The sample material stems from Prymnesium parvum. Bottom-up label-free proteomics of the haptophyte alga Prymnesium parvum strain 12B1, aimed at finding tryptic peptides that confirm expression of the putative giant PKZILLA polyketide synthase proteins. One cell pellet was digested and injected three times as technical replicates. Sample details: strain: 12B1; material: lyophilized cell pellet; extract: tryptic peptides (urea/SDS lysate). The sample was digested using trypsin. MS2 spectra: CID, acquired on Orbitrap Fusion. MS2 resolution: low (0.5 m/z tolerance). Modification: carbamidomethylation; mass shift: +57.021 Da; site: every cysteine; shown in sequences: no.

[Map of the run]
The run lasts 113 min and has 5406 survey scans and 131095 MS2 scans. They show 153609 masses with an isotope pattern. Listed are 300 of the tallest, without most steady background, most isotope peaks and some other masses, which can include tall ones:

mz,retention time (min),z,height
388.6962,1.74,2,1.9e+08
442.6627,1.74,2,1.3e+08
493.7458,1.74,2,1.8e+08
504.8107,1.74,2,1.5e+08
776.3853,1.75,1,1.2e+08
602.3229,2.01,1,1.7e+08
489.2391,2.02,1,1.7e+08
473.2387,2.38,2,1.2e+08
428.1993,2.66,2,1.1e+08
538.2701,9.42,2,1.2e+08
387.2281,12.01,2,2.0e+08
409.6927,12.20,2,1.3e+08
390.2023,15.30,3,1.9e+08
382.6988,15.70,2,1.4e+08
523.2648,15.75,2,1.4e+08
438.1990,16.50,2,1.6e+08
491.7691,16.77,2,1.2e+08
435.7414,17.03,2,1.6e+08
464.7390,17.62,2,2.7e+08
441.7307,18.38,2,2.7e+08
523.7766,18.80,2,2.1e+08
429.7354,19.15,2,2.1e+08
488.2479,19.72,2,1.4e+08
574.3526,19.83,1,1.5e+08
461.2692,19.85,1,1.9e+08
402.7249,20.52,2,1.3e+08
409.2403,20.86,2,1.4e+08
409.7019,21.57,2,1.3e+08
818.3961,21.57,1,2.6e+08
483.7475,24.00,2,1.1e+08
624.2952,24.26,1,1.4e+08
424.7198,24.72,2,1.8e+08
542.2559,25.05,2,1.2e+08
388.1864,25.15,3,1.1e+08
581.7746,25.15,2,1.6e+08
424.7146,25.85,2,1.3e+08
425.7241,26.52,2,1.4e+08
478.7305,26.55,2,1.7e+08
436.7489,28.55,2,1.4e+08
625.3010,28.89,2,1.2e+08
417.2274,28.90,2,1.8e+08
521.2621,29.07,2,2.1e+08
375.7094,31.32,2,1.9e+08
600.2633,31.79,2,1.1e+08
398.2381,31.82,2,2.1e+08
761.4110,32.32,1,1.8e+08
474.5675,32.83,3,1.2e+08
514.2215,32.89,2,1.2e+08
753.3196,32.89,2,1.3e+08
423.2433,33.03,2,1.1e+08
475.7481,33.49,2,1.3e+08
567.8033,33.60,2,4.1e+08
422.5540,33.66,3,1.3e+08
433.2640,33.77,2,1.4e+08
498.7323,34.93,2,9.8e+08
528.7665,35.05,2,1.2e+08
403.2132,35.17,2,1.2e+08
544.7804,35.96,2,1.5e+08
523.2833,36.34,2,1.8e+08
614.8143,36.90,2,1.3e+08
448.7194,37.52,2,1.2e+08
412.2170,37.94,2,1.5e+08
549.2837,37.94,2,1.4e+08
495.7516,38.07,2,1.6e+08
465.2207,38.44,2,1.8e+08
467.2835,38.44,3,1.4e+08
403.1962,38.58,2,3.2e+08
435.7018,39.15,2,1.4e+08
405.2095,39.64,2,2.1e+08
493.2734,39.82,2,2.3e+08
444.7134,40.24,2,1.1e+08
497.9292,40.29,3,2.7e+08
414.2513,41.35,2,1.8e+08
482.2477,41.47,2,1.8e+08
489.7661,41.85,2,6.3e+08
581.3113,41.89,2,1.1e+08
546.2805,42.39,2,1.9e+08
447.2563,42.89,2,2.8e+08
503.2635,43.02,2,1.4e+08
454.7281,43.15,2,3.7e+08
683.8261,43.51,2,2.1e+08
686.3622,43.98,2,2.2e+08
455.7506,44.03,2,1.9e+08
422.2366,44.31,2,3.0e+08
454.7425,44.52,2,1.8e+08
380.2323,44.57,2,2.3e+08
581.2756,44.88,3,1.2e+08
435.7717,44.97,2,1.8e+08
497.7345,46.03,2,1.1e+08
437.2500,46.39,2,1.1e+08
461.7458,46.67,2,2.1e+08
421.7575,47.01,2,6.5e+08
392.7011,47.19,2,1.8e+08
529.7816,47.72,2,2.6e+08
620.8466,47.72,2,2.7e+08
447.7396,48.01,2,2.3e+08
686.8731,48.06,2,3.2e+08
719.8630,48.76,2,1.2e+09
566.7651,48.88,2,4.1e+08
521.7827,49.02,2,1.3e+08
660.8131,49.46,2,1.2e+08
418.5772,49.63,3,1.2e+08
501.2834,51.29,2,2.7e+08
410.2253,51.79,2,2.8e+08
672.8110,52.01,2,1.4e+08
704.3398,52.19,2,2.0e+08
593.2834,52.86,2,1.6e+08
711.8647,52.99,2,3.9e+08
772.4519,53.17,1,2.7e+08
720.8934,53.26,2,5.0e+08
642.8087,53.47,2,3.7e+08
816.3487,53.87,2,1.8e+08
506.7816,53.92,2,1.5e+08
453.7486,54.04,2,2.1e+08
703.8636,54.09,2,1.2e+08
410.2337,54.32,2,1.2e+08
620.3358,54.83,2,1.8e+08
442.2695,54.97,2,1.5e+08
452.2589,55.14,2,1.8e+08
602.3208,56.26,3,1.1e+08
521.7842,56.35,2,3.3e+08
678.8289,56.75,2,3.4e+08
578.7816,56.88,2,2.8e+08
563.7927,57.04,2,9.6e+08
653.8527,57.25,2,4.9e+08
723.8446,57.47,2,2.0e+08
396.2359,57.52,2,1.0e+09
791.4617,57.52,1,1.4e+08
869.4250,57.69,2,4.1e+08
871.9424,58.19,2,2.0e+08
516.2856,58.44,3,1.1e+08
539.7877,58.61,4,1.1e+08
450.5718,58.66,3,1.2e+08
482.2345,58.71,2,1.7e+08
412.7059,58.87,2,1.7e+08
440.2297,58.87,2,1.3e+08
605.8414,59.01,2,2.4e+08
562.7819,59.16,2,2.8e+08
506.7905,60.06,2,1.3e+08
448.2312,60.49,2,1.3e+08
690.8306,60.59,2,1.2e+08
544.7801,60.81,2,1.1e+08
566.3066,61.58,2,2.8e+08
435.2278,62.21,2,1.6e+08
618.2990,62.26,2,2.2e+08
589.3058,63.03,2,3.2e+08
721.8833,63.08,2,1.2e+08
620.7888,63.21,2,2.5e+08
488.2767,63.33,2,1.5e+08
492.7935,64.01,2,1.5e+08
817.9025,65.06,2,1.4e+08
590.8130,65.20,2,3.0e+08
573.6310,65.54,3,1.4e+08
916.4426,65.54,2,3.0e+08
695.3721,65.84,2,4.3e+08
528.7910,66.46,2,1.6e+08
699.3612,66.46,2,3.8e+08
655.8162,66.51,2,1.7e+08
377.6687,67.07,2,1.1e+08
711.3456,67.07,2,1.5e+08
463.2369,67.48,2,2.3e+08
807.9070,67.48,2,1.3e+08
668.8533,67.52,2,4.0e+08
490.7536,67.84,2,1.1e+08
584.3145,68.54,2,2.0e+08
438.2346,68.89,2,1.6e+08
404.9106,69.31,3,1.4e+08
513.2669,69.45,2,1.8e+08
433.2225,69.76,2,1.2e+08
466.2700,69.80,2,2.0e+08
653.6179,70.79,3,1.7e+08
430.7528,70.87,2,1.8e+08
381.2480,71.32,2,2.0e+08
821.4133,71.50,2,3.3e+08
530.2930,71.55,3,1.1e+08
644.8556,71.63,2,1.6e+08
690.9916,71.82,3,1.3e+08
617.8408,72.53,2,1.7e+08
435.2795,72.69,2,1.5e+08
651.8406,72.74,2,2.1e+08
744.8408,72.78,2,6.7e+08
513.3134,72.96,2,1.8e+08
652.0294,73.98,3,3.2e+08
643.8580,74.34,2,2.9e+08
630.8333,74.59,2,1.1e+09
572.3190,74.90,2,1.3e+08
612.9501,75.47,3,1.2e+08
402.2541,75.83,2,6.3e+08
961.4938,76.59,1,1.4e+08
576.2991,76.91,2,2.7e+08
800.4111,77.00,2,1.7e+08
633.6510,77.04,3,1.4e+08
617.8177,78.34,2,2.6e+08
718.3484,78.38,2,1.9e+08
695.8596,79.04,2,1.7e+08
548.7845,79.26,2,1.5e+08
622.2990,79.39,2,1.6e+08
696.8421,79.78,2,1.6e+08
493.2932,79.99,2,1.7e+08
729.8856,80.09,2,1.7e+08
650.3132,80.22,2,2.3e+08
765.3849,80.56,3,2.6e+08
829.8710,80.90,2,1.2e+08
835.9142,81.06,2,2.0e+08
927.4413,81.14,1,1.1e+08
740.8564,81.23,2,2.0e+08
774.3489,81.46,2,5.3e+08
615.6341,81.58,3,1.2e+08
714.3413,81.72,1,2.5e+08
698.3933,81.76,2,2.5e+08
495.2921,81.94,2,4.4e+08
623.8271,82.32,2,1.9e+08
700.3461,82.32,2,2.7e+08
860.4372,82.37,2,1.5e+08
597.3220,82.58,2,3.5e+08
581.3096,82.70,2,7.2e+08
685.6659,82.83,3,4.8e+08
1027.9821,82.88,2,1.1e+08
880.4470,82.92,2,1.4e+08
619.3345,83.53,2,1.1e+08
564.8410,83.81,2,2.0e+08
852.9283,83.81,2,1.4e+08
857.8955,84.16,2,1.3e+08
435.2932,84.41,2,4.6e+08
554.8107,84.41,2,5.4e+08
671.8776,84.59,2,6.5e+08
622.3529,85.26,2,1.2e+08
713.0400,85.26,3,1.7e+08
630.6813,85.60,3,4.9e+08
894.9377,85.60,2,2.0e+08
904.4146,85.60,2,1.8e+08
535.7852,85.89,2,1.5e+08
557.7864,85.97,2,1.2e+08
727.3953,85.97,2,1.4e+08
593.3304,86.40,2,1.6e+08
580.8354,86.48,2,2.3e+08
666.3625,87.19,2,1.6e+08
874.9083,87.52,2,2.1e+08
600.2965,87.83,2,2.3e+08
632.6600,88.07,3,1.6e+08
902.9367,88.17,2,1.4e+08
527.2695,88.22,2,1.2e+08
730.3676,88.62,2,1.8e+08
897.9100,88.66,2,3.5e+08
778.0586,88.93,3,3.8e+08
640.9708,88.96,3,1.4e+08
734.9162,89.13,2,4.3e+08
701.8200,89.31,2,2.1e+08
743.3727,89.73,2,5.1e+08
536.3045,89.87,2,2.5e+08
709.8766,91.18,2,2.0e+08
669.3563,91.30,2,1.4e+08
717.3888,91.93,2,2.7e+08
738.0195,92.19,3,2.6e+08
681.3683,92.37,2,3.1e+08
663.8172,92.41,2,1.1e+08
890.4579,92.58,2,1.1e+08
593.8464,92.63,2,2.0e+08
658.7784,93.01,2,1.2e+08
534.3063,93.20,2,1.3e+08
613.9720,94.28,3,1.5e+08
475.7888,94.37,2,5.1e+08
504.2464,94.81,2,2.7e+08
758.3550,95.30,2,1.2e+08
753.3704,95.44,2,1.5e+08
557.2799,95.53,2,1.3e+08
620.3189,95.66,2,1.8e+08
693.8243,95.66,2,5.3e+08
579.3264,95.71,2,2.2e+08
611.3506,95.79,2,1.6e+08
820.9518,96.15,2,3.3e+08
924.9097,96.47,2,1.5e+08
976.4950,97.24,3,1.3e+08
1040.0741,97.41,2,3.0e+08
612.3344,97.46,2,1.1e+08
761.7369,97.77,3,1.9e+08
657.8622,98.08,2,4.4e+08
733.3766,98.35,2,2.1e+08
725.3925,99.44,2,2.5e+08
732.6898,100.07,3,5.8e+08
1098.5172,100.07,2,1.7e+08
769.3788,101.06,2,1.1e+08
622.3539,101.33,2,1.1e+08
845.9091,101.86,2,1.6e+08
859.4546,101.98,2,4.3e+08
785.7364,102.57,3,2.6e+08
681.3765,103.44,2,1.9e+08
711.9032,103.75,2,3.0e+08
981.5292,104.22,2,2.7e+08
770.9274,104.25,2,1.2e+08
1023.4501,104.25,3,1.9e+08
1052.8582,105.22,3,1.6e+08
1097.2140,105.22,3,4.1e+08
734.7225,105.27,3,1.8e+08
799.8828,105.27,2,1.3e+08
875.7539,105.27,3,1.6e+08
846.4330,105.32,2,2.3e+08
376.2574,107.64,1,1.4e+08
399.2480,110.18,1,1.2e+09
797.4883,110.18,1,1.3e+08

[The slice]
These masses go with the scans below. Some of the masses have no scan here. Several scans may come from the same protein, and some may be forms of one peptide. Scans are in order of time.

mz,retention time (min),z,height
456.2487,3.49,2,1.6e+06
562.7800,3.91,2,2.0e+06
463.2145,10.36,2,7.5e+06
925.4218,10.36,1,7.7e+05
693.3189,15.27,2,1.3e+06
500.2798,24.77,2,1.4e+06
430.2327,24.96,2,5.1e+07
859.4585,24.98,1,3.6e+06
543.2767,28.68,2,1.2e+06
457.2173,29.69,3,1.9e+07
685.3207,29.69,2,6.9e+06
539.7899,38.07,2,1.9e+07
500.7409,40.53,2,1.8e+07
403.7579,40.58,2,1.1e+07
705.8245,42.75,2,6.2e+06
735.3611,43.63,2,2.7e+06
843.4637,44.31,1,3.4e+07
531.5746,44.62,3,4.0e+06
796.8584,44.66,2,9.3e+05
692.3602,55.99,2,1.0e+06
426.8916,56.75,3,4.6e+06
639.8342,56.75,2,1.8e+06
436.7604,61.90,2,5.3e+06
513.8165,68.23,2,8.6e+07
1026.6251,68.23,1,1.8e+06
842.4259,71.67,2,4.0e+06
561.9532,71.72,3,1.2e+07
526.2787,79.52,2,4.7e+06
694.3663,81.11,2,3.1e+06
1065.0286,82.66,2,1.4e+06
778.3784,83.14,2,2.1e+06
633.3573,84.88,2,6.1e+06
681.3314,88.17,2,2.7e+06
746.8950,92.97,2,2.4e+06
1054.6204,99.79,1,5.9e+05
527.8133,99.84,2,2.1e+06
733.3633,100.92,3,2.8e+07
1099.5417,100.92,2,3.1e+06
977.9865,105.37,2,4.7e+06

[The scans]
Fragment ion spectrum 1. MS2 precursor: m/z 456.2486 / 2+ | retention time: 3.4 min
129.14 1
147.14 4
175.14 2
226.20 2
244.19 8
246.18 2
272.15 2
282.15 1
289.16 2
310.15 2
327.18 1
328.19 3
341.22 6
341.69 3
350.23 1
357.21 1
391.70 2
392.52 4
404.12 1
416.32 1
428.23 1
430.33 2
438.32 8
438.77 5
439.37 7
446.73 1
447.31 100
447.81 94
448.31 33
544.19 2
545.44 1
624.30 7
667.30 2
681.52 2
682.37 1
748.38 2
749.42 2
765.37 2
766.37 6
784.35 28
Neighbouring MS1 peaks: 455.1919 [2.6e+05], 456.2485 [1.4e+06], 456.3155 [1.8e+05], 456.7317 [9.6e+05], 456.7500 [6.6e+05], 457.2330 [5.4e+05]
Top hit: ETHNAIVK
Match probability: 99%
Protein: Protein kinase domain-containing protein (AB1Y20_010448, A0AB34INQ3)
Ions assigned: 447.31 is prec-H2O(2+), 147.14 is y1, 341.69 is y6(2+), 391.70 is y7(2+), 246.18 is y2

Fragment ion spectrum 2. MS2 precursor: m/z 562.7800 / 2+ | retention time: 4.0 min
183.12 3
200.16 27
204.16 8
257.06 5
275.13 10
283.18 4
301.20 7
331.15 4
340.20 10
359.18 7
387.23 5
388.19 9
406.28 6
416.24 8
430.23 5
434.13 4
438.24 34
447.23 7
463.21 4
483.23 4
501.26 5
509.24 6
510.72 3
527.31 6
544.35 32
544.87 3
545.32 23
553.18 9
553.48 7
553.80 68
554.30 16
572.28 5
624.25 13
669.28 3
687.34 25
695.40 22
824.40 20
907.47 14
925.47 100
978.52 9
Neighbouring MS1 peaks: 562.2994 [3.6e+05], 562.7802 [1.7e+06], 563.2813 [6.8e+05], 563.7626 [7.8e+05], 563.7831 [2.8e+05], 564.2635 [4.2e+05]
Top hit: AKTEAADYQK
Match probability: 99%
Protein: 40S ribosomal protein S6 (AB1Y20_010605, A0AB34IP16)
Ions assigned: 925.47 is y8, 553.80 is prec-H2O(2+), 438.24 is y3, 544.35 is a6, 200.16 is b2, 687.34 is b7, 695.40 is y6, 824.40 is y7, 907.47 is y8-H2O, 624.25 is y5, 275.13 is y2, 553.18 is y4, 978.52 is b9, 301.20 is b3, 527.31 is y9(2+), 501.26 is b5, 430.23 is b4, 572.28 is b6, 283.18 is b3-H2O, 463.21 is y8(2+), 483.23 is b5-H2O, 183.12 is b2-NH3, 669.28 is b7-H2O

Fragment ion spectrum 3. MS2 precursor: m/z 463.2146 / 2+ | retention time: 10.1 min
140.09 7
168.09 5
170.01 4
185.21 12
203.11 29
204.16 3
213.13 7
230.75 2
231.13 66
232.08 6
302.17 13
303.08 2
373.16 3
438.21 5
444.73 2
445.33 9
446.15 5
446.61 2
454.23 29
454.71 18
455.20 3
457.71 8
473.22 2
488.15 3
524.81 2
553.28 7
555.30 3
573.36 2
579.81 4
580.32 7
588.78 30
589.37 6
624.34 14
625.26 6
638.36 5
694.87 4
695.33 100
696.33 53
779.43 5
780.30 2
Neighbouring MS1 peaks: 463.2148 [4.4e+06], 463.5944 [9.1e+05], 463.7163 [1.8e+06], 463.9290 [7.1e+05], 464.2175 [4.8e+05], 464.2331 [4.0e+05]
Relative to scan 2, the neutral mass is about 199.13 Da lighter. Shared peaks include scan 2's y3, y4, y5 and y6. Shifted by that mass: scan 2's b4 to 231.13 (b2 here), b5 to 302.17 (b3 here), b6 to 373.16 (b4 here), b7 to 488.15 (b5 here), b9 to 779.43 (b7 here).
Top hit: TEAADYQK
Match probability: 99%
Protein: 40S ribosomal protein S6 (AB1Y20_010605, A0AB34IP16)
Ions assigned: 695.33 is y6, 231.13 is b2, 696.33 is y6 13C, 203.11 is a2, 454.23 is prec-H2O(2+), 624.34 is y5, 302.17 is b3, 553.28 is y4, 213.13 is b2-H2O, 625.26 is y5 13C, 438.21 is y3, 779.43 is b7, 373.16 is b4, 488.15 is b5, 780.30 is b7 13C

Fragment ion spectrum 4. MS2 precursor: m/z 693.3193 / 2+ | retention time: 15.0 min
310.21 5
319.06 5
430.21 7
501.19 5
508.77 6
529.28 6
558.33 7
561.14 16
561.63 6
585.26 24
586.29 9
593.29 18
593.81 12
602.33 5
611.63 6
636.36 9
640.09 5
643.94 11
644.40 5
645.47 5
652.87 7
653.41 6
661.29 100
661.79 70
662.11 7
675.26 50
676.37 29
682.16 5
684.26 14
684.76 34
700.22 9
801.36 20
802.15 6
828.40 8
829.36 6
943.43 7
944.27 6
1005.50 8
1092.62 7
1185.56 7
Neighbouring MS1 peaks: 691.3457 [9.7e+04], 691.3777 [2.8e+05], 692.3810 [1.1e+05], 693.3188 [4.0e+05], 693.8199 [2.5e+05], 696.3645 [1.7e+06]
Top hit: VTGGQDKDGFSM[+15.9949]K
Match probability: 99%
Protein: 40S ribosomal protein S6 (AB1Y20_010605, A0AB34IP16)
Ions assigned: 684.76 is prec-H2O(2+), 585.26 is y5, 801.36 is b8, 593.29 is y11(2+), 643.94 is y12(2+), 700.22 is y6, 586.29 is y5 13C, 828.40 is y7, 1005.50 is b10, 558.33 is b6, 1185.56 is y11, 1092.62 is b11, 943.43 is y8

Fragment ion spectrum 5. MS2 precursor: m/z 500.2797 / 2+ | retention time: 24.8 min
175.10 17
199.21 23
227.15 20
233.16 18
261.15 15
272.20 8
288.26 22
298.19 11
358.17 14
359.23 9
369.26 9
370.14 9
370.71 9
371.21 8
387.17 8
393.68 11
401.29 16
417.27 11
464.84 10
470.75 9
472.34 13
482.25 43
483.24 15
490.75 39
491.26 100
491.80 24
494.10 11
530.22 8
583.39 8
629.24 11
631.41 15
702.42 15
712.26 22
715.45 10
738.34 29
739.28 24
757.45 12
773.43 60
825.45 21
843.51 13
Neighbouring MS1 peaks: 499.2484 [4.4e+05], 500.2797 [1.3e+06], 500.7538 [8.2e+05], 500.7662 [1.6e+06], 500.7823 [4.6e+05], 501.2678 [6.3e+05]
Top hit: LLAAQQEAR
Match probability: 95%
Protein: UPF3 domain-containing protein (AB1Y20_007422, A0AB34IXR8)
Ions assigned: 491.26 is prec-H2O(2+), 773.43 is y7, 199.21 is a2, 825.45 is b8, 227.15 is b2, 175.10 is y1, 702.42 is y6, 631.41 is y5, 358.17 is y3-NH3, 298.19 is b3, 369.26 is b4, 387.17 is y7(2+)

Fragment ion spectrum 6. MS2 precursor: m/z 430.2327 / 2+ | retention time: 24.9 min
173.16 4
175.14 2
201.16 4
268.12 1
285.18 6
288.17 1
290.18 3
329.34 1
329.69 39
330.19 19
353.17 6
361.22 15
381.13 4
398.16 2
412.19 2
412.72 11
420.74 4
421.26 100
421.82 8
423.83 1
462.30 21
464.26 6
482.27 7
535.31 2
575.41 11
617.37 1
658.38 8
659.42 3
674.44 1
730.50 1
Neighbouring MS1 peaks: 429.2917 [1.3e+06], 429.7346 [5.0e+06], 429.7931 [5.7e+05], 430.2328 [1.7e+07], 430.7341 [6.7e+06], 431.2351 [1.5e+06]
Top hit: QGVLTADR
Match probability: 99%
Protein: 40S ribosomal protein S6 (AB1Y20_010605, A0AB34IP16)
Ions assigned: 421.26 is prec-H2O(2+), 462.30 is y4, 361.22 is y3, 575.41 is y5, 482.27 is b5-NH3, 285.18 is b3, 381.13 is b4-NH3, 290.18 is y2, 398.16 is b4, 175.14 is y1, 268.12 is b3-NH3

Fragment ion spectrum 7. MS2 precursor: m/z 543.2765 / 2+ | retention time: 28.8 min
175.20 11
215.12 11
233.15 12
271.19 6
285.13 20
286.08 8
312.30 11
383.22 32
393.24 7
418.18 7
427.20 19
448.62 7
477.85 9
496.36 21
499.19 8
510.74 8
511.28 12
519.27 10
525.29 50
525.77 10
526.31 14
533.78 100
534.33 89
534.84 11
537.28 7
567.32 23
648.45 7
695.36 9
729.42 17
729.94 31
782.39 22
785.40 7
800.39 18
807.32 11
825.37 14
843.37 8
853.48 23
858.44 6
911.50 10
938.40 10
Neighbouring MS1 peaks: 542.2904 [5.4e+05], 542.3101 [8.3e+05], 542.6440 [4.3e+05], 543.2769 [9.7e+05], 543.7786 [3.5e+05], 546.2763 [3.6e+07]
Top hit: MTASQALAHR
Match probability: 99%
Protein: Protein kinase domain-containing protein (AB1Y20_010448, A0AB34INQ3)
Ions assigned: 533.78 is prec-H2O(2+), 383.22 is y3, 567.32 is y5, 853.48 is y8, 782.39 is y7, 496.36 is y4, 427.20 is y8(2+), 233.15 is b2, 175.20 is y1, 312.30 is y2, 215.12 is b2-H2O, 519.27 is b5, 911.50 is b9, 477.85 is y9(2+), 695.36 is y6, 418.18 is y8-H2O(2+)

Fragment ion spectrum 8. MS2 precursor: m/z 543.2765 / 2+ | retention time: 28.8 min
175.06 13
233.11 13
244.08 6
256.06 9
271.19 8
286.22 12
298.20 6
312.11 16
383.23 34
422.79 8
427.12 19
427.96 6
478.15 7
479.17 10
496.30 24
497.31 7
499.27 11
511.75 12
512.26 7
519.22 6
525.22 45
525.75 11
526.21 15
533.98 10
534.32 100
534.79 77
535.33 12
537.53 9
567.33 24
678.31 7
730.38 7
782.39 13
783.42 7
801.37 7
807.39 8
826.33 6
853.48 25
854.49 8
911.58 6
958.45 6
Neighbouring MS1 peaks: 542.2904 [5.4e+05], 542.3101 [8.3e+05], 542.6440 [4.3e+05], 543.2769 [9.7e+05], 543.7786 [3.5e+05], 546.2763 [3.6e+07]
The same precursor as scan 7 and at about the same time. Shared peaks include that scan's b9, y1, y2, y3, y4, y5, y7 and y8.
Top hit: MTASQALAHR
Match probability: 99%
Protein: Protein kinase domain-containing protein (AB1Y20_010448, A0AB34INQ3)
Ions assigned: 534.32 is prec-H2O(2+), 383.23 is y3, 853.48 is y8, 567.33 is y5, 496.30 is y4, 312.11 is y2, 175.06 is y1, 233.11 is b2, 782.39 is y7, 286.22 is b3-H2O, 479.17 is y4-NH3, 854.49 is y8 13C, 678.31 is y6-NH3, 783.42 is y7 13C, 497.31 is y4 13C, 911.58 is b9, 519.22 is b5

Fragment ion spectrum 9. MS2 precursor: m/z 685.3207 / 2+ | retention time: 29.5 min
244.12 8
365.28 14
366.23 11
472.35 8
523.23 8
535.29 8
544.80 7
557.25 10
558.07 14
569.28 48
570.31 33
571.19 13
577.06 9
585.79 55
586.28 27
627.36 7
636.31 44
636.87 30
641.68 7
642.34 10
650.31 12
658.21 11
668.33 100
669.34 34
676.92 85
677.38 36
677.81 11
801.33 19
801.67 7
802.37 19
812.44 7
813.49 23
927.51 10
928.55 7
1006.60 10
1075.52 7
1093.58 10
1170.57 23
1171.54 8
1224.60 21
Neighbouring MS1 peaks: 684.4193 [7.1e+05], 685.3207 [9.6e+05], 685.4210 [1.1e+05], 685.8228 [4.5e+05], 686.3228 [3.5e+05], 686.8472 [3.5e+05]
Compared with scan 4, the neutral mass is about 16.00 Da lighter. Recurring here: that scan's b6 and b8. Moved by the same mass: that scan's y5 to 569.28, y7 to 812.44, y8 to 927.51.
Top hit: VTGGQDKDGFSMK
Match probability: 90%
Protein: 40S ribosomal protein S6 (AB1Y20_010605, A0AB34IP16)
Ions assigned: 668.33 is b7-H2O, 569.28 is y5, 669.34 is b7-H2O 13C, 801.33 is b8, 558.07 is b6, 365.28 is y3, 927.51 is y8, 557.25 is y10(2+), 1075.52 is b11-NH3, 812.44 is y7, 928.55 is y8 13C

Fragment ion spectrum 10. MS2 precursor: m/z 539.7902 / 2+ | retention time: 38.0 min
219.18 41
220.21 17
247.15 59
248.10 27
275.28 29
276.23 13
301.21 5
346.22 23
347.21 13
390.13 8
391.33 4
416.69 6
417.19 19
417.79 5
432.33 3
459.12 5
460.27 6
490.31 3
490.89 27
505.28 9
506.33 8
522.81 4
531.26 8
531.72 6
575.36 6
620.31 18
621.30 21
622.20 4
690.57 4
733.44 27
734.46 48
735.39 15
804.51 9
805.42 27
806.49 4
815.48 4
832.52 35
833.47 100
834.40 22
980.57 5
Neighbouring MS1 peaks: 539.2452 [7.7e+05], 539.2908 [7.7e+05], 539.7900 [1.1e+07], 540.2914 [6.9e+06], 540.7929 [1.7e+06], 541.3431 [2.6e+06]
Top hit: VFVIDDDKK
Match probability: 99%
Protein: 40S ribosomal protein S6 (AB1Y20_010605, A0AB34IP16)
Ions assigned: 247.15 is b2, 219.18 is a2, 832.52 is y7, 275.28 is y2, 733.44 is y6, 346.22 is b3, 417.19 is y7(2+), 620.31 is y5, 505.28 is y4, 804.51 is b7, 390.13 is y3, 459.12 is b4, 815.48 is y7-NH3, 490.31 is y8(2+)

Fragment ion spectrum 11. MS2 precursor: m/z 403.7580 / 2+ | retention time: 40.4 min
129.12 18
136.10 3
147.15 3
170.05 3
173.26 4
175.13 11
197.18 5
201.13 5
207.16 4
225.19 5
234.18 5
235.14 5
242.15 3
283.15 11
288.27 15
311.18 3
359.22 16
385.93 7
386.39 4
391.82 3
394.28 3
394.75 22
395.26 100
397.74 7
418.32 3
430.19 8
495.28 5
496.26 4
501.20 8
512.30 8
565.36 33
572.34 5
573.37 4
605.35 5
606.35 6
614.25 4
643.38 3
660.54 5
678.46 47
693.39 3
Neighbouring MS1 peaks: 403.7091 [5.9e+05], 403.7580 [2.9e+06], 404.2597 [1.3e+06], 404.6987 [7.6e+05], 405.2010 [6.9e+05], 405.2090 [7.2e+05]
Top hit: KLFALSK
Match probability: 99%
Protein: 40S ribosomal protein S6 (AB1Y20_010605, A0AB34IP16)
Ions assigned: 678.46 is y6, 565.36 is y5, 394.75 is prec-H2O(2+), 129.12 is y1-H2O, 283.15 is y5(2+), 234.18 is y2, 225.19 is b2-NH3, 147.15 is y1, 242.15 is b2, 643.38 is b6-NH3, 418.32 is y4

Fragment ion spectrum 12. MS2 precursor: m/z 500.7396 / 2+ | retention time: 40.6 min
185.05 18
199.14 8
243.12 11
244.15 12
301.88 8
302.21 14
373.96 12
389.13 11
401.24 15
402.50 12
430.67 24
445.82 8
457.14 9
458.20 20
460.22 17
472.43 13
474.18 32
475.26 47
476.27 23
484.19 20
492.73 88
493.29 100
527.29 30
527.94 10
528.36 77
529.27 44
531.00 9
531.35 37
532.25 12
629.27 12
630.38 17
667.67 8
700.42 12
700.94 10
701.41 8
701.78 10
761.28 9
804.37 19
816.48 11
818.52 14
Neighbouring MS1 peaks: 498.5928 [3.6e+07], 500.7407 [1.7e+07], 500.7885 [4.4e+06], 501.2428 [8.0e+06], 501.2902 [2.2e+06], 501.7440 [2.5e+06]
Top hit: no reliable match

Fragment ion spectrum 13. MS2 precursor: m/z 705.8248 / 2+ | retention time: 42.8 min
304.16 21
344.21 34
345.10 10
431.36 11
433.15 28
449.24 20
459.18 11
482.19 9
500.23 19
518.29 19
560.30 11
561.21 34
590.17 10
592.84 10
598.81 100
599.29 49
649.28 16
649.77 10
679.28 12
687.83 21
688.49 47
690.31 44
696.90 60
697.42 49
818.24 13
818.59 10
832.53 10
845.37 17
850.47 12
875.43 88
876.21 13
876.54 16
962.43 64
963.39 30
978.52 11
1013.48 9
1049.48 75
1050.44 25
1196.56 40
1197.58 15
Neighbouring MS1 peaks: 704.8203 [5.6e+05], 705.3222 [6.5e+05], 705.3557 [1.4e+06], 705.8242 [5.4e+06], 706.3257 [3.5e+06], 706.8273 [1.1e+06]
Top hit: LTFSSGQEQEER
Match probability: 99%
Protein: Protein kinase domain-containing protein (AB1Y20_010448, A0AB34INQ3)
Ions assigned: 598.81 is y10(2+), 875.43 is y7, 1049.48 is y9, 962.43 is y8, 696.90 is prec-H2O(2+), 690.31 is y5, 1196.56 is y10, 561.21 is y4, 344.21 is b3-H2O, 963.39 is y8 13C, 433.15 is y3, 1050.44 is y9 13C, 304.16 is y2, 449.24 is b4, 518.29 is b5-H2O, 649.28 is y11(2+), 1197.58 is y10 13C, 818.24 is y6, 850.47 is b8, 978.52 is b9, 431.36 is b4-H2O, 482.19 is y8(2+)

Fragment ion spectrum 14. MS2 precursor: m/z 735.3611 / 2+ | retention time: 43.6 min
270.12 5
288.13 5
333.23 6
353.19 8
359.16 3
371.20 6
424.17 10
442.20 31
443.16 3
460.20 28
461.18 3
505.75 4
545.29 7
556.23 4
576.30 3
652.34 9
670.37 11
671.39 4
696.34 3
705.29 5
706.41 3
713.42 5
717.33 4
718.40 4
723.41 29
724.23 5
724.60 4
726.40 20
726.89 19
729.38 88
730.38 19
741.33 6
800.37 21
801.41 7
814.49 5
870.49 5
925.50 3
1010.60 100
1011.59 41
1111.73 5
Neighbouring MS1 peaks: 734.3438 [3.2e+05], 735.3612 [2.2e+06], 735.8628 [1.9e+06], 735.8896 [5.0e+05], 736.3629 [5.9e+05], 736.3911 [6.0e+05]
Top hit: ASEATPLAPSPDTGR
Match probability: 99%
Protein: Sugar phosphate transporter domain-containing protein (AB1Y20_009217, A0AB34K3Y6)
Ions assigned: 1010.60 is y10, 729.38 is y7, 1011.59 is y10 13C, 442.20 is b5-H2O, 723.41 is b8-H2O, 460.20 is b5, 800.37 is y8, 726.40 is prec-H2O(2+), 730.38 is y7 13C, 670.37 is b7, 652.34 is b7-H2O, 545.29 is y5, 801.41 is y8 13C, 741.33 is b8, 333.23 is y3, 1111.73 is y11, 713.42 is a8, 724.23 is b8-H2O 13C, 288.13 is b3, 270.12 is b3-H2O, 505.75 is y10(2+), 671.39 is b7 13C, 556.23 is y11(2+), 925.50 is b10, 359.16 is b4, 461.18 is b5 13C

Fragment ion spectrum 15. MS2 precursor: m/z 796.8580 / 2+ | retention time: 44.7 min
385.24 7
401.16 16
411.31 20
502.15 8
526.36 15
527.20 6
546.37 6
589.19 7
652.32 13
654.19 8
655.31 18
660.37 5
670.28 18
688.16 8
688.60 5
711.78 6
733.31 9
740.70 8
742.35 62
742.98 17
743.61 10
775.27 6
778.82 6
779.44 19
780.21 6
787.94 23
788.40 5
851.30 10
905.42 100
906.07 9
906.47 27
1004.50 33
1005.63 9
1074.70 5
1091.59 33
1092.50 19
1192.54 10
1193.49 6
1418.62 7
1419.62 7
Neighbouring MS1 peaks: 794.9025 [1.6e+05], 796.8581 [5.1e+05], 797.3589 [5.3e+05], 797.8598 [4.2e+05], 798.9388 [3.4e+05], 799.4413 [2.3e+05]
Top hit: LGDDTSVYSEDHVR
Match probability: 99%
Protein: Protein kinase domain-containing protein (AB1Y20_010448, A0AB34INQ3)
Ions assigned: 905.42 is y7, 742.35 is y6, 1091.59 is y9, 1004.50 is y8, 787.94 is prec-H2O(2+), 411.31 is y3, 1092.50 is y9 13C, 670.28 is b7-H2O, 655.31 is y5, 401.16 is b4, 526.36 is y4, 851.30 is b8, 1192.54 is y10, 1005.63 is y8 13C, 654.19 is y11(2+), 502.15 is b5, 1419.62 is b13 13C, 589.19 is b6, 1418.62 is b13, 546.37 is y9(2+), 1193.49 is y10 13C, 527.20 is y4 13C, 711.78 is y12(2+)

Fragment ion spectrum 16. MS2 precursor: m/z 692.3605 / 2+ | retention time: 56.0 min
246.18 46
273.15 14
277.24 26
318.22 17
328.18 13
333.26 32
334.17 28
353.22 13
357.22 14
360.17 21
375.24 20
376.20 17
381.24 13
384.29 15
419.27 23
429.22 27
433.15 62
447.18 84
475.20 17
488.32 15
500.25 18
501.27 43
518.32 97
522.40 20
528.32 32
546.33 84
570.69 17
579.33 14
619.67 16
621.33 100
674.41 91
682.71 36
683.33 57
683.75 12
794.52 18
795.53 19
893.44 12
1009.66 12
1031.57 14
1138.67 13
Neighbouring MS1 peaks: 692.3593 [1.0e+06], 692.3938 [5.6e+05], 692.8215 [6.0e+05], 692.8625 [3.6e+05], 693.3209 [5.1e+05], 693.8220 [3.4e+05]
Top hit: AAPLSAEQQLEAR
Match probability: 90%
Protein: UPF3 domain-containing protein (AB1Y20_007422, A0AB34IXR8)
Ions assigned: 621.33 is y11(2+), 683.33 is prec-H2O(2+), 246.18 is y2, 375.24 is y3, 488.32 is y4, 357.22 is y3-H2O, 1031.57 is y9, 1138.67 is b11, 353.22 is b4, 1009.66 is b10

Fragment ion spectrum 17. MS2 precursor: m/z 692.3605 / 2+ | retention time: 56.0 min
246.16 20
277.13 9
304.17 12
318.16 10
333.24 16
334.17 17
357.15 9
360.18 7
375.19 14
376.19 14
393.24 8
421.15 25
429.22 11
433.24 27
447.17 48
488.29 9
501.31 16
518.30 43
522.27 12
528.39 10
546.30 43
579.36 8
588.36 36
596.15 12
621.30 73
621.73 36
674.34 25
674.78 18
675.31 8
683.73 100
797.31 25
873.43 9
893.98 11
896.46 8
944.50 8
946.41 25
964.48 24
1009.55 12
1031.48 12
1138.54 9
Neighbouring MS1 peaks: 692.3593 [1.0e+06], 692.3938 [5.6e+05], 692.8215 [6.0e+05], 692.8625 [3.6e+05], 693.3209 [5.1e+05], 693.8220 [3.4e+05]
The same precursor as scan 16 and at about the same time. Recurring here: that scan's b10, b11, y2, y3, y4, y9 and y11(2+).
Top hit: AAPLSAEQQLEAR
Match probability: 99%
Protein: UPF3 domain-containing protein (AB1Y20_007422, A0AB34IXR8)
Ions assigned: 683.73 is prec-H2O(2+), 621.30 is y11(2+), 246.16 is y2, 375.19 is y3, 1009.55 is b10, 1031.48 is y9, 357.15 is y3-H2O, 873.43 is y7, 1138.54 is b11, 488.29 is y4, 944.50 is y8, 896.46 is b9

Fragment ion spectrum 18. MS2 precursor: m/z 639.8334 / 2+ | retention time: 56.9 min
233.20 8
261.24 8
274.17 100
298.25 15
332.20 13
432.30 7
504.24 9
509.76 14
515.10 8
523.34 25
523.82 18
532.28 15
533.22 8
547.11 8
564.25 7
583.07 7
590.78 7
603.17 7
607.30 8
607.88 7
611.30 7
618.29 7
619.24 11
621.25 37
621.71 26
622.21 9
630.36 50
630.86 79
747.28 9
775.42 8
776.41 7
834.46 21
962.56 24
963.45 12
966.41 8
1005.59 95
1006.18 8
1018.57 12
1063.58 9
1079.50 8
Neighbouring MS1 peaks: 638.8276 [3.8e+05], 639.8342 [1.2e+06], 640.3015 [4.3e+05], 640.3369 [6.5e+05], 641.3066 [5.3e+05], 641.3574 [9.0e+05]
Top hit: LFALSKDDDVR
Match probability: 99%
Protein: 40S ribosomal protein S6 (AB1Y20_010605, A0AB34IP16)
Ions assigned: 274.17 is y2, 1005.59 is b9, 630.86 is prec-H2O(2+), 834.46 is y7, 532.28 is b5, 509.76 is y9(2+), 332.20 is b3, 1018.57 is y9, 619.24 is y5, 504.24 is y4, 747.28 is y6, 261.24 is b2, 775.42 is b7, 233.20 is a2

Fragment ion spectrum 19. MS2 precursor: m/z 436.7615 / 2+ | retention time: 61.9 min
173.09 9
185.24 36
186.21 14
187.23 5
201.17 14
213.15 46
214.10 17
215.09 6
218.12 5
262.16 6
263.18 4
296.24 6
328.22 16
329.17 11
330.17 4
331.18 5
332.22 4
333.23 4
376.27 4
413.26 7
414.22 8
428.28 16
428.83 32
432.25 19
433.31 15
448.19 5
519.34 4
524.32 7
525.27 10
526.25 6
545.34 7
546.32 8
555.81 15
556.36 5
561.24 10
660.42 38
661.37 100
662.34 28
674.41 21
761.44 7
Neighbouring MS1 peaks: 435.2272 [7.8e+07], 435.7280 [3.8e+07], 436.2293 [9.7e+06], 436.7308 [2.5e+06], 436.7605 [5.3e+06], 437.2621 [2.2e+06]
Top hit: IVDLGLSR
Match probability: 98%
Protein: Protein kinase domain-containing protein (AB1Y20_010448, A0AB34INQ3)
Ions assigned: 213.15 is b2, 660.42 is y6, 185.24 is a2, 432.25 is y4, 328.22 is b3, 414.22 is y4-H2O, 413.26 is a4, 545.34 is y5, 262.16 is y2

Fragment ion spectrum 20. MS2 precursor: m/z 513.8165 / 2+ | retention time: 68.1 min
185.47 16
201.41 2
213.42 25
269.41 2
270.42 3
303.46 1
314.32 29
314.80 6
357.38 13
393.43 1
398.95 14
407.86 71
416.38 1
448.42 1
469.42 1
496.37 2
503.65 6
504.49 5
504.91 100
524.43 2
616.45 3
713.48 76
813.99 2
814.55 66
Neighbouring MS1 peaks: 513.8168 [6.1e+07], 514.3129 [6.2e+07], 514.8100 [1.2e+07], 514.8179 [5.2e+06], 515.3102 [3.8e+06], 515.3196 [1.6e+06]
Top hit: LVTPISLQR
Match probability: 99%
Protein: 40S ribosomal protein S6 (AB1Y20_010605, A0AB34IP16)
Ions assigned: 504.91 is prec-H2O(2+), 713.48 is y6, 407.86 is y7(2+), 814.55 is y7, 314.32 is b3, 213.42 is b2, 398.95 is y7-H2O(2+), 357.38 is y6(2+), 616.45 is y5, 524.43 is b5, 416.38 is y3

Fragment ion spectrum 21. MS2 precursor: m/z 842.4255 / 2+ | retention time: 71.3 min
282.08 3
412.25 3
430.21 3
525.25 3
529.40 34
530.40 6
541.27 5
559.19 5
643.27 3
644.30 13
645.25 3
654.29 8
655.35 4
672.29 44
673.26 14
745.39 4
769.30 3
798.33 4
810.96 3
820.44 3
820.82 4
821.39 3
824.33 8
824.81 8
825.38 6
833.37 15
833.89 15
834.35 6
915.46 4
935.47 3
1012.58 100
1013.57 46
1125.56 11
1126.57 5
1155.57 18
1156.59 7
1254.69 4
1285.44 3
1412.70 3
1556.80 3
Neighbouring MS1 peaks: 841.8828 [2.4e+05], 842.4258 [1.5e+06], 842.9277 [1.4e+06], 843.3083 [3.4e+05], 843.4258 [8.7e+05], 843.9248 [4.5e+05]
Top hit: KGDEEIPGLTDGSIPR
Match probability: 99%
Protein: 40S ribosomal protein S6 (AB1Y20_010605, A0AB34IP16)
Ions assigned: 1012.58 is y10, 1013.57 is y10 13C, 672.29 is b6, 529.40 is y5, 1155.57 is b11, 833.37 is prec-H2O(2+), 673.26 is b6 13C, 644.30 is y6, 1125.56 is y11, 654.29 is b6-H2O, 1156.59 is b11 13C, 530.40 is y5 13C, 541.27 is b5-H2O, 1126.57 is y11 13C, 559.19 is b5, 798.33 is a8, 1254.69 is y12, 915.46 is y9, 745.39 is y7, 430.21 is b4, 412.25 is b4-H2O, 645.25 is y6 13C, 1412.70 is b14, 769.30 is b7

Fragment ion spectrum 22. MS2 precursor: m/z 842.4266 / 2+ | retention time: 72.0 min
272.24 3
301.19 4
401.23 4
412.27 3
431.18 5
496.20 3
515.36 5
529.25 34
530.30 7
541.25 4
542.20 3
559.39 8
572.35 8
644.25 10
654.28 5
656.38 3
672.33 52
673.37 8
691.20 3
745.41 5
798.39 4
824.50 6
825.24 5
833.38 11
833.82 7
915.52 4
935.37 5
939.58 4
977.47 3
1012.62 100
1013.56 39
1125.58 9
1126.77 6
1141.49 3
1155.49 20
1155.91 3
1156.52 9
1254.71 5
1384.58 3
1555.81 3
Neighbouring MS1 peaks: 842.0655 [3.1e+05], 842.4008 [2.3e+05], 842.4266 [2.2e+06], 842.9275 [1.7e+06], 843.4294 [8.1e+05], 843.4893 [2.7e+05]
The same precursor as scan 21. The peaks in common include that scan's b6, b11, y5, y7, y9, y10, y11 and y12.
Top hit: KGDEEIPGLTDGSIPR
Match probability: 99%
Protein: 40S ribosomal protein S6 (AB1Y20_010605, A0AB34IP16)
Ions assigned: 1012.62 is y10, 672.33 is b6, 1013.56 is y10 13C, 529.25 is y5, 1155.49 is b11, 833.38 is prec-H2O(2+), 644.25 is y6 or a6, 1125.58 is y11, 673.37 is b6 13C, 559.39 is b5, 530.30 is y5 13C, 1126.77 is y11 13C, 745.41 is y7, 1254.71 is y12, 654.28 is b6-H2O, 301.19 is b3, 939.58 is b9, 541.25 is b5-H2O, 915.52 is y9, 798.39 is a8, 412.27 is b4-H2O, 1555.81 is y15, 272.24 is y2

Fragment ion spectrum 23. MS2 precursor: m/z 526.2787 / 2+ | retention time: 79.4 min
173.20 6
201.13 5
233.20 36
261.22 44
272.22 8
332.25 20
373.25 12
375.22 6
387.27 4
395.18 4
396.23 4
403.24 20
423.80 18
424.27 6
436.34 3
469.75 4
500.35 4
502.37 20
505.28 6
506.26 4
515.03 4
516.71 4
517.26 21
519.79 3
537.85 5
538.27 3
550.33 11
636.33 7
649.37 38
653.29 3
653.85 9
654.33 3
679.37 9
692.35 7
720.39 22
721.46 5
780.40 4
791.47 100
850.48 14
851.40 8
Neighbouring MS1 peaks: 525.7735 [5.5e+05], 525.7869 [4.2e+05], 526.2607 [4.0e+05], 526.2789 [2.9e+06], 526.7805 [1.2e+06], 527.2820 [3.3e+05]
Top hit: LFAAFETPR
Match probability: 99%
Protein: Protein kinase domain-containing protein (AB1Y20_010448, A0AB34INQ3)
Ions assigned: 791.47 is y7, 261.22 is b2, 649.37 is y5, 233.20 is a2, 720.39 is y6, 517.26 is prec-H2O(2+), 502.37 is y4, 332.25 is b3, 403.24 is b4, 373.25 is y3, 550.33 is b5, 679.37 is b6, 272.22 is y2, 721.46 is y6 13C, 780.40 is b7, 469.75 is y8(2+)

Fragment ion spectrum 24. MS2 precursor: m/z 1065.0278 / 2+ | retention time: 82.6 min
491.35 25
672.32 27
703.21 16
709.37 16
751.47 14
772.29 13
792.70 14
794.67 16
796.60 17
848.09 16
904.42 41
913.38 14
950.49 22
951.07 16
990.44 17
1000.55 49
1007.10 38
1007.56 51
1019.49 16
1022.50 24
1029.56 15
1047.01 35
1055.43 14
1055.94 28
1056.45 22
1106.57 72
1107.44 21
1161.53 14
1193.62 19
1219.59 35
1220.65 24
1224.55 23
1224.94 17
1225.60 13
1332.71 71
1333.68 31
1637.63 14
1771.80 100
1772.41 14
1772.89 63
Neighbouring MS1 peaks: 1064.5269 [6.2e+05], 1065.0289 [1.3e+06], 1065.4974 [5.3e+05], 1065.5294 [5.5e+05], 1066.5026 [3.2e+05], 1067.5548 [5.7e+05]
Top hit: DLKPENVLLSDNSPDACIK as its M+1 isotope
Match probability: 99%
Protein: Protein kinase domain-containing protein (AB1Y20_010448, A0AB34INQ3)
Ions assigned: 1771.80 is y16, 1106.57 is y10, 1332.71 is y12, 904.42 is y8, 1007.10 is y18(2+), 1219.59 is y11, 1333.68 is y12 13C, 491.35 is y4, 1022.50 is b9, 1220.65 is y11 13C, 1224.55 is b11, 1056.45 is prec-NH3(2+), 950.49 is y17(2+), 1107.44 is y10 13C, 796.60 is b7, 1019.49 is y9, 703.21 is y6, 1055.43 is prec-H2O(2+), 1637.63 is b15, 772.29 is y7-H2O

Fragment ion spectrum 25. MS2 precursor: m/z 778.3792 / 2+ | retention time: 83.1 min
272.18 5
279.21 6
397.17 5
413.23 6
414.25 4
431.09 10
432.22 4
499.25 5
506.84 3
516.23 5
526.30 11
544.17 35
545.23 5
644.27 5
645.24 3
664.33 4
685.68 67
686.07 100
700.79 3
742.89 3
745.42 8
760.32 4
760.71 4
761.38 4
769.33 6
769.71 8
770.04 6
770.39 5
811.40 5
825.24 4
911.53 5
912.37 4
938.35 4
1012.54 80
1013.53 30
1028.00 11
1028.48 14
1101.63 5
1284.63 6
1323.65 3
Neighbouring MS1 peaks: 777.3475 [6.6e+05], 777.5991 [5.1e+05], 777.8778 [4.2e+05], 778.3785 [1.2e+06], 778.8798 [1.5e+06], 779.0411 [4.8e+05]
Relative to scan 21, the neutral mass is about 128.09 Da lighter. The peaks in common include scan 21's y6, y7 and y10. Moved by the same mass: that scan's b5 to 431.09 (b4 here), b6 to 544.17 (b5 here), b14 to 1284.63 (b13 here).
Top hit: GDEEIPGLTDGSIPR
Match probability: 90%
Protein: 40S ribosomal protein S6 (AB1Y20_010605, A0AB34IP16)
Ions assigned: 1012.54 is y10, 544.17 is b5, 1013.53 is y10 13C, 526.30 is b5-H2O, 431.09 is b4, 769.71 is prec-H2O(2+), 745.42 is y7, 413.23 is b4-H2O, 1284.63 is b13, 516.23 is a5, 811.40 is b8, 644.27 is y6, 272.18 is y2, 545.23 is b5 13C, 506.84 is y10(2+)

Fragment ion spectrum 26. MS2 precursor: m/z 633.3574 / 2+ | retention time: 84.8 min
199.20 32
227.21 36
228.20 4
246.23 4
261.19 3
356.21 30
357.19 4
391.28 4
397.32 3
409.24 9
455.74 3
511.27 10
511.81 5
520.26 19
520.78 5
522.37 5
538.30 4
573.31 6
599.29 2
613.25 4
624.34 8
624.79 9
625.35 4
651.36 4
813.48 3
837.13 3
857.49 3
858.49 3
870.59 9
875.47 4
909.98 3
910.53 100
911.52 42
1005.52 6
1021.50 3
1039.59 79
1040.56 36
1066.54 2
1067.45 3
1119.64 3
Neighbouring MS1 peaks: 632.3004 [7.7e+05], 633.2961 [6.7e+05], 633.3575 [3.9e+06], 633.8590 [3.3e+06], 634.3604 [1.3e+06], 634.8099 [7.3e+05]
Top hit: LIEPYQIYVK
Match probability: 99%
Protein: Phospholipid scramblase (AB1Y20_002698, A0AB34J9T3)
Ions assigned: 910.53 is y7, 1039.59 is y8, 911.52 is y7 13C, 1040.56 is y8 13C, 227.21 is b2, 199.20 is a2, 356.21 is b3, 520.26 is y8(2+), 511.27 is y8-H2O(2+), 409.24 is y3, 624.34 is prec-H2O(2+), 522.37 is y4, 357.19 is b3 13C, 246.23 is y2, 391.28 is y3-H2O, 857.49 is b7, 1119.64 is b9, 455.74 is y7(2+), 1021.50 is y8-H2O, 813.48 is y6, 599.29 is b5-NH3

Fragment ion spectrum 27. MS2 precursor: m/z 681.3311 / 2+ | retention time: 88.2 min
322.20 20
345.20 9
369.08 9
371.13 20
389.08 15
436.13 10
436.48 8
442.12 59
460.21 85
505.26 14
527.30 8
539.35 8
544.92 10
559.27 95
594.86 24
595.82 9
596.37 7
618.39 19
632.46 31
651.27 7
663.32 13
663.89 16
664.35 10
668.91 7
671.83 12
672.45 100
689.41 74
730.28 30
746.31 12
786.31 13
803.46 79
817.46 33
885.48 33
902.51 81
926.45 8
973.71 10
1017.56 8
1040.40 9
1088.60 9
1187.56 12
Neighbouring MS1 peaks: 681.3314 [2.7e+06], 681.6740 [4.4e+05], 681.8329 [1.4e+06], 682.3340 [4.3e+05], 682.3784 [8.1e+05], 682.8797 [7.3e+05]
Top hit: [+42.0106]-MNTAVNGPVNFR
Match probability: 99%
Protein: Protein kinase domain-containing protein (AB1Y20_010448, A0AB34INQ3)
Ions assigned: 672.45 is prec-H2O(2+), 559.27 is b5, 460.21 is b4, 902.51 is y8, 803.46 is y7, 689.41 is y6, 442.12 is b4-H2O, 885.48 is y8-NH3, 632.46 is y5, 730.28 is b7, 594.86 is y11(2+), 371.13 is b3-H2O, 322.20 is y2, 389.08 is b3, 786.31 is y7-NH3, 1187.56 is b11, 436.13 is y3, 973.71 is y9, 1040.40 is b10, 345.20 is y6(2+), 926.45 is b9

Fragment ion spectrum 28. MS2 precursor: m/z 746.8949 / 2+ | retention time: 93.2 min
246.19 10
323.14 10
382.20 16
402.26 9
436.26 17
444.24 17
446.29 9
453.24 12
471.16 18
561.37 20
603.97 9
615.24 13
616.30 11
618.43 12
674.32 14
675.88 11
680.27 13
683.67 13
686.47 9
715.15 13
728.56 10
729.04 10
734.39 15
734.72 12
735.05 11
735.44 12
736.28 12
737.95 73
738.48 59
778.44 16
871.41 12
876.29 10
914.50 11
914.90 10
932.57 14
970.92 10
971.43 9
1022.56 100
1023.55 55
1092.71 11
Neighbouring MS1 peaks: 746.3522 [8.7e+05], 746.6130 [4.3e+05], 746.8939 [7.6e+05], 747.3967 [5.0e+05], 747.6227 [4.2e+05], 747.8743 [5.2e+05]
Top hit: QAASLPFTQFGAVR
Match probability: 60%
Close rivals: another sequence or form (confidence 40%)
Protein: Phospholipid scramblase (AB1Y20_002698, A0AB34J9T3), if the peptide is right
Ions assigned: 1022.56 is y9, 737.95 is prec-H2O(2+), 1023.55 is y9 13C, 471.16 is b5, 778.44 is y7, 715.15 is b7, 453.24 is b5-H2O, 402.26 is y4

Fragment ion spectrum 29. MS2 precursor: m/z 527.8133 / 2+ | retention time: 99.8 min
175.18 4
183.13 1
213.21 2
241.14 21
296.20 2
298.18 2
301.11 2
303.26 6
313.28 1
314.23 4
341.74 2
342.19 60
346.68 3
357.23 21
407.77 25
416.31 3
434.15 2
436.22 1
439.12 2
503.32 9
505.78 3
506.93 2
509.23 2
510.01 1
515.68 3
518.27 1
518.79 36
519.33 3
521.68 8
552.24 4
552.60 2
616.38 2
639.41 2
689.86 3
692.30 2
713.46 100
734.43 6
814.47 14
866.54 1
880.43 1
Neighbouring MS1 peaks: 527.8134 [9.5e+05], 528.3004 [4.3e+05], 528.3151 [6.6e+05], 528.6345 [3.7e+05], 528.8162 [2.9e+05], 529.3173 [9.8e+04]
Compared with scan 20, the neutral mass is about 27.99 Da heavier. The peaks in common include that scan's y3, y5, y6, y6(2+), y7 and y7(2+). Shifted by that mass: that scan's b2 to 241.14, b3 to 342.19, b5 to 552.24.
Top hit: [+27.9949]-LVTPISLQR
Match probability: 90%
Protein: 40S ribosomal protein S6 (AB1Y20_010605, A0AB34IP16)
Ions assigned: 713.46 is y6, 342.19 is b3, 518.79 is prec-H2O(2+), 407.77 is y7(2+), 241.14 is b2, 357.23 is y6(2+), 814.47 is y7, 503.32 is y4, 734.43 is b7-H2O, 303.26 is y2, 175.18 is y1, 552.24 is b5, 314.23 is a3, 416.31 is y3, 639.41 is b6, 616.38 is y5, 213.21 is a2, 439.12 is b4

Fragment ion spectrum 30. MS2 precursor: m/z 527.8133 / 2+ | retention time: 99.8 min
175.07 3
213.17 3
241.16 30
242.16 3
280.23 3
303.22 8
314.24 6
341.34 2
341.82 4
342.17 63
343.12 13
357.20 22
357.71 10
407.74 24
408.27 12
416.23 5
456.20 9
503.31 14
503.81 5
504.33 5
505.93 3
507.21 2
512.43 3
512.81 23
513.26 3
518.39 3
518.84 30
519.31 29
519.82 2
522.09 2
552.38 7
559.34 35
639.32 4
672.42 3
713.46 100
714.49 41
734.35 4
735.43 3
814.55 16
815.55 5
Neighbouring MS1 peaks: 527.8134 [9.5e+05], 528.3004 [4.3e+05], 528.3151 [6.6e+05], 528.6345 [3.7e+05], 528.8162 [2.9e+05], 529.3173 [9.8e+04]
The same precursor as scan 29 and at about the same time. Recurring here: scan 29's y1, y2, y3, y4, y6, y6(2+), y7 and y7(2+).
Top hit: [+27.9949]-LVTPISLQR
Match probability: 90%
Protein: 40S ribosomal protein S6 (AB1Y20_010605, A0AB34IP16)
Ions assigned: 713.46 is y6, 342.17 is b3, 714.49 is y6 13C, 241.16 is b2, 518.84 is prec-H2O(2+), 407.74 is y7(2+), 357.20 is y6(2+), 814.55 is y7, 503.31 is y4, 303.22 is y2, 552.38 is b5, 314.24 is a3, 815.55 is y7 13C, 416.23 is y3, 639.32 is b6, 175.07 is y1, 213.17 is a2

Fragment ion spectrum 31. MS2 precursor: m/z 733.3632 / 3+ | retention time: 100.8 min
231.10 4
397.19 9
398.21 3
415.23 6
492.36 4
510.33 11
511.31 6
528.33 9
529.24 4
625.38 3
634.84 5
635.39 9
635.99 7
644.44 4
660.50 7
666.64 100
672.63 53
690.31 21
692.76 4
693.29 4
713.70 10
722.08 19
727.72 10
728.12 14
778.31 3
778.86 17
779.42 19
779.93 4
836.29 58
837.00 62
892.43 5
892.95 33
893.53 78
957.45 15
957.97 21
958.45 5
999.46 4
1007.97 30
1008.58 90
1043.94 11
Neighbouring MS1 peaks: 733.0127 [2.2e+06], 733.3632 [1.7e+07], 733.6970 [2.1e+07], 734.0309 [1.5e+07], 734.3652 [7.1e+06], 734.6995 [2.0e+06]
Top hit: LATEIDGDDLGDEFKGYVLK
Match probability: 90%
Protein: 40S ribosomal protein S6 (AB1Y20_010605, A0AB34IP16)
Ions assigned: 836.29 is y15(2+), 672.63 is b13(2+), 1007.97 is y18(2+), 778.86 is y14(2+), 957.45 is y17(2+), 510.33 is b5-H2O, 727.72 is prec-H2O(3+), 397.19 is b4-H2O, 528.33 is b5, 415.23 is b4, 892.43 is y16(2+), 634.84 is y11(2+), 492.36 is y8(2+), 529.24 is b5 13C, 398.21 is b4-H2O 13C, 625.38 is b6-H2O

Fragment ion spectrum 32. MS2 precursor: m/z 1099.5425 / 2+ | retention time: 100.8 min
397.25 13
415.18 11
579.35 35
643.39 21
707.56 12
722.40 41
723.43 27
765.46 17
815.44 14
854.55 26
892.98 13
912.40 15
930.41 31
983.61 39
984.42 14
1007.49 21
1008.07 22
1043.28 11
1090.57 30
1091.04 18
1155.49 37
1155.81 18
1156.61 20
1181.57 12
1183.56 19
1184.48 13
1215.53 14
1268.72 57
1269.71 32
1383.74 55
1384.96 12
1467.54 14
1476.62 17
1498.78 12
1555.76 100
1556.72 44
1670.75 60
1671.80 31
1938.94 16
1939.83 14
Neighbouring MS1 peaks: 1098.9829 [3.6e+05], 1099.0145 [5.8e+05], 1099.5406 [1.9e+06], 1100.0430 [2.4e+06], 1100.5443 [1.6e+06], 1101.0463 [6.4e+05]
Top hit: LATEIDGDDLGDEFKGYVLK
Match probability: 99%
Protein: 40S ribosomal protein S6 (AB1Y20_010605, A0AB34IP16)
Ions assigned: 1555.76 is y14, 1670.75 is y15, 1268.72 is y11, 1383.74 is y12, 1556.72 is y14 13C, 983.61 is y8, 1155.49 is y10, 579.35 is y5, 1269.71 is y11 13C, 1671.80 is y15 13C, 930.41 is b9, 1090.57 is prec-H2O(2+), 854.55 is y7, 643.39 is b6, 1007.49 is y18(2+), 1938.94 is b18, 912.40 is b9-H2O, 1215.53 is b12, 815.44 is b8, 1939.83 is b18 13C, 984.42 is y8 13C, 397.25 is b4-H2O, 1498.78 is y13, 707.56 is y6, 415.18 is b4, 1043.28 is y19(2+)

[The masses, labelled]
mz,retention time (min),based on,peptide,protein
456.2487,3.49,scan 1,ETHNAIVK,Protein kinase domain-containing protein (A0AB34INQ3)
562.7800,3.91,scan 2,AKTEAADYQK,40S ribosomal protein S6 (A0AB34IP16)
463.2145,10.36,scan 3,TEAADYQK,40S ribosomal protein S6 (A0AB34IP16)
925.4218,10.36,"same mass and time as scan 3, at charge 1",TEAADYQK,40S ribosomal protein S6 (A0AB34IP16)
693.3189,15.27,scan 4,VTGGQDKDGFSM[+15.9949]K,40S ribosomal protein S6 (A0AB34IP16)
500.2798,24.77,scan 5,LLAAQQEAR,UPF3 domain-containing protein (A0AB34IXR8)
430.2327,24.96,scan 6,QGVLTADR,40S ribosomal protein S6 (A0AB34IP16)
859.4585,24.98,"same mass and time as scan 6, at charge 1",QGVLTADR,40S ribosomal protein S6 (A0AB34IP16)
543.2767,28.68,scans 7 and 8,MTASQALAHR,Protein kinase domain-containing protein (A0AB34INQ3)
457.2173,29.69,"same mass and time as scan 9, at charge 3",VTGGQDKDGFSMK,40S ribosomal protein S6 (A0AB34IP16)
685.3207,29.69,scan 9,VTGGQDKDGFSMK,40S ribosomal protein S6 (A0AB34IP16)
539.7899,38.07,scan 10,VFVIDDDKK,40S ribosomal protein S6 (A0AB34IP16)
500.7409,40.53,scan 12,unknown,-
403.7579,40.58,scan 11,KLFALSK,40S ribosomal protein S6 (A0AB34IP16)
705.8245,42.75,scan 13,LTFSSGQEQEER,Protein kinase domain-containing protein (A0AB34INQ3)
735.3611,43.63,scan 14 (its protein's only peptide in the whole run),ASEATPLAPSPDTGR,Sugar phosphate transporter domain-containing protein (A0AB34K3Y6) (rests on one peptide)
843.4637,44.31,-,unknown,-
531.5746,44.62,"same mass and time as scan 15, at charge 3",LGDDTSVYSEDHVR,Protein kinase domain-containing protein (A0AB34INQ3)
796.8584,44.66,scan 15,LGDDTSVYSEDHVR,Protein kinase domain-containing protein (A0AB34INQ3)
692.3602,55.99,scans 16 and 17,AAPLSAEQQLEAR,UPF3 domain-containing protein (A0AB34IXR8)
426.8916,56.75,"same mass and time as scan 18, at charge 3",LFALSKDDDVR,40S ribosomal protein S6 (A0AB34IP16)
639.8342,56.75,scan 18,LFALSKDDDVR,40S ribosomal protein S6 (A0AB34IP16)
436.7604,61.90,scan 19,IVDLGLSR,Protein kinase domain-containing protein (A0AB34INQ3)
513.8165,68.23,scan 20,LVTPISLQR,40S ribosomal protein S6 (A0AB34IP16)
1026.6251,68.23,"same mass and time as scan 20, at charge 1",LVTPISLQR,40S ribosomal protein S6 (A0AB34IP16)
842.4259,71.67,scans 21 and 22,KGDEEIPGLTDGSIPR,40S ribosomal protein S6 (A0AB34IP16)
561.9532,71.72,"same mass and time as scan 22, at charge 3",KGDEEIPGLTDGSIPR,40S ribosomal protein S6 (A0AB34IP16)
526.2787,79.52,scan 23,LFAAFETPR,Protein kinase domain-containing protein (A0AB34INQ3)
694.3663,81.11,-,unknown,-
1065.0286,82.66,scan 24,DLKPENVLLSDNSPDACIK as its M+1 isotope,Protein kinase domain-containing protein (A0AB34INQ3)
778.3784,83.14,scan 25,GDEEIPGLTDGSIPR,40S ribosomal protein S6 (A0AB34IP16)
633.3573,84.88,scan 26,LIEPYQIYVK,Phospholipid scramblase (A0AB34J9T3)
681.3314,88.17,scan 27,[+42.0106]-MNTAVNGPVNFR,Protein kinase domain-containing protein (A0AB34INQ3)
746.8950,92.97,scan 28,QAASLPFTQFGAVR (uncertain),"Phospholipid scramblase (A0AB34J9T3), if the peptide is right"
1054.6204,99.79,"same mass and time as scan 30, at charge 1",[+27.9949]-LVTPISLQR,40S ribosomal protein S6 (A0AB34IP16)
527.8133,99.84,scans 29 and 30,[+27.9949]-LVTPISLQR,40S ribosomal protein S6 (A0AB34IP16)
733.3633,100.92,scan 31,LATEIDGDDLGDEFKGYVLK,40S ribosomal protein S6 (A0AB34IP16)
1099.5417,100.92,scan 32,LATEIDGDDLGDEFKGYVLK,40S ribosomal protein S6 (A0AB34IP16)
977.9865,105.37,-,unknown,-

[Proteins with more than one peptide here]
- Scans 1, 7, 8, 13, 15, 19, 23, 24 and 27: 8 peptides of Protein kinase domain-containing protein (AB1Y20_010448, A0AB34INQ3). These scans cover residues 1-12, 35-46, 155-163, 181-194, 216-242, 305-312 and 343-352 of its 415 residues.
- Scans 2, 3, 4, 6, 9, 10, 11, 18, 20, 21, 22, 25, 29, 30, 31 and 32: 11 peptides of 40S ribosomal protein S6 (AB1Y20_010605, A0AB34IP16). These scans cover residues 15-23, 32-72, 118-133, 145-156, 182-190 and 205-214 of its 246 residues.
- Scans 5, 16 and 17: 2 peptides of UPF3 domain-containing protein (AB1Y20_007422, A0AB34IXR8). These scans cover residues 142-154 and 204-212 of its 629 residues.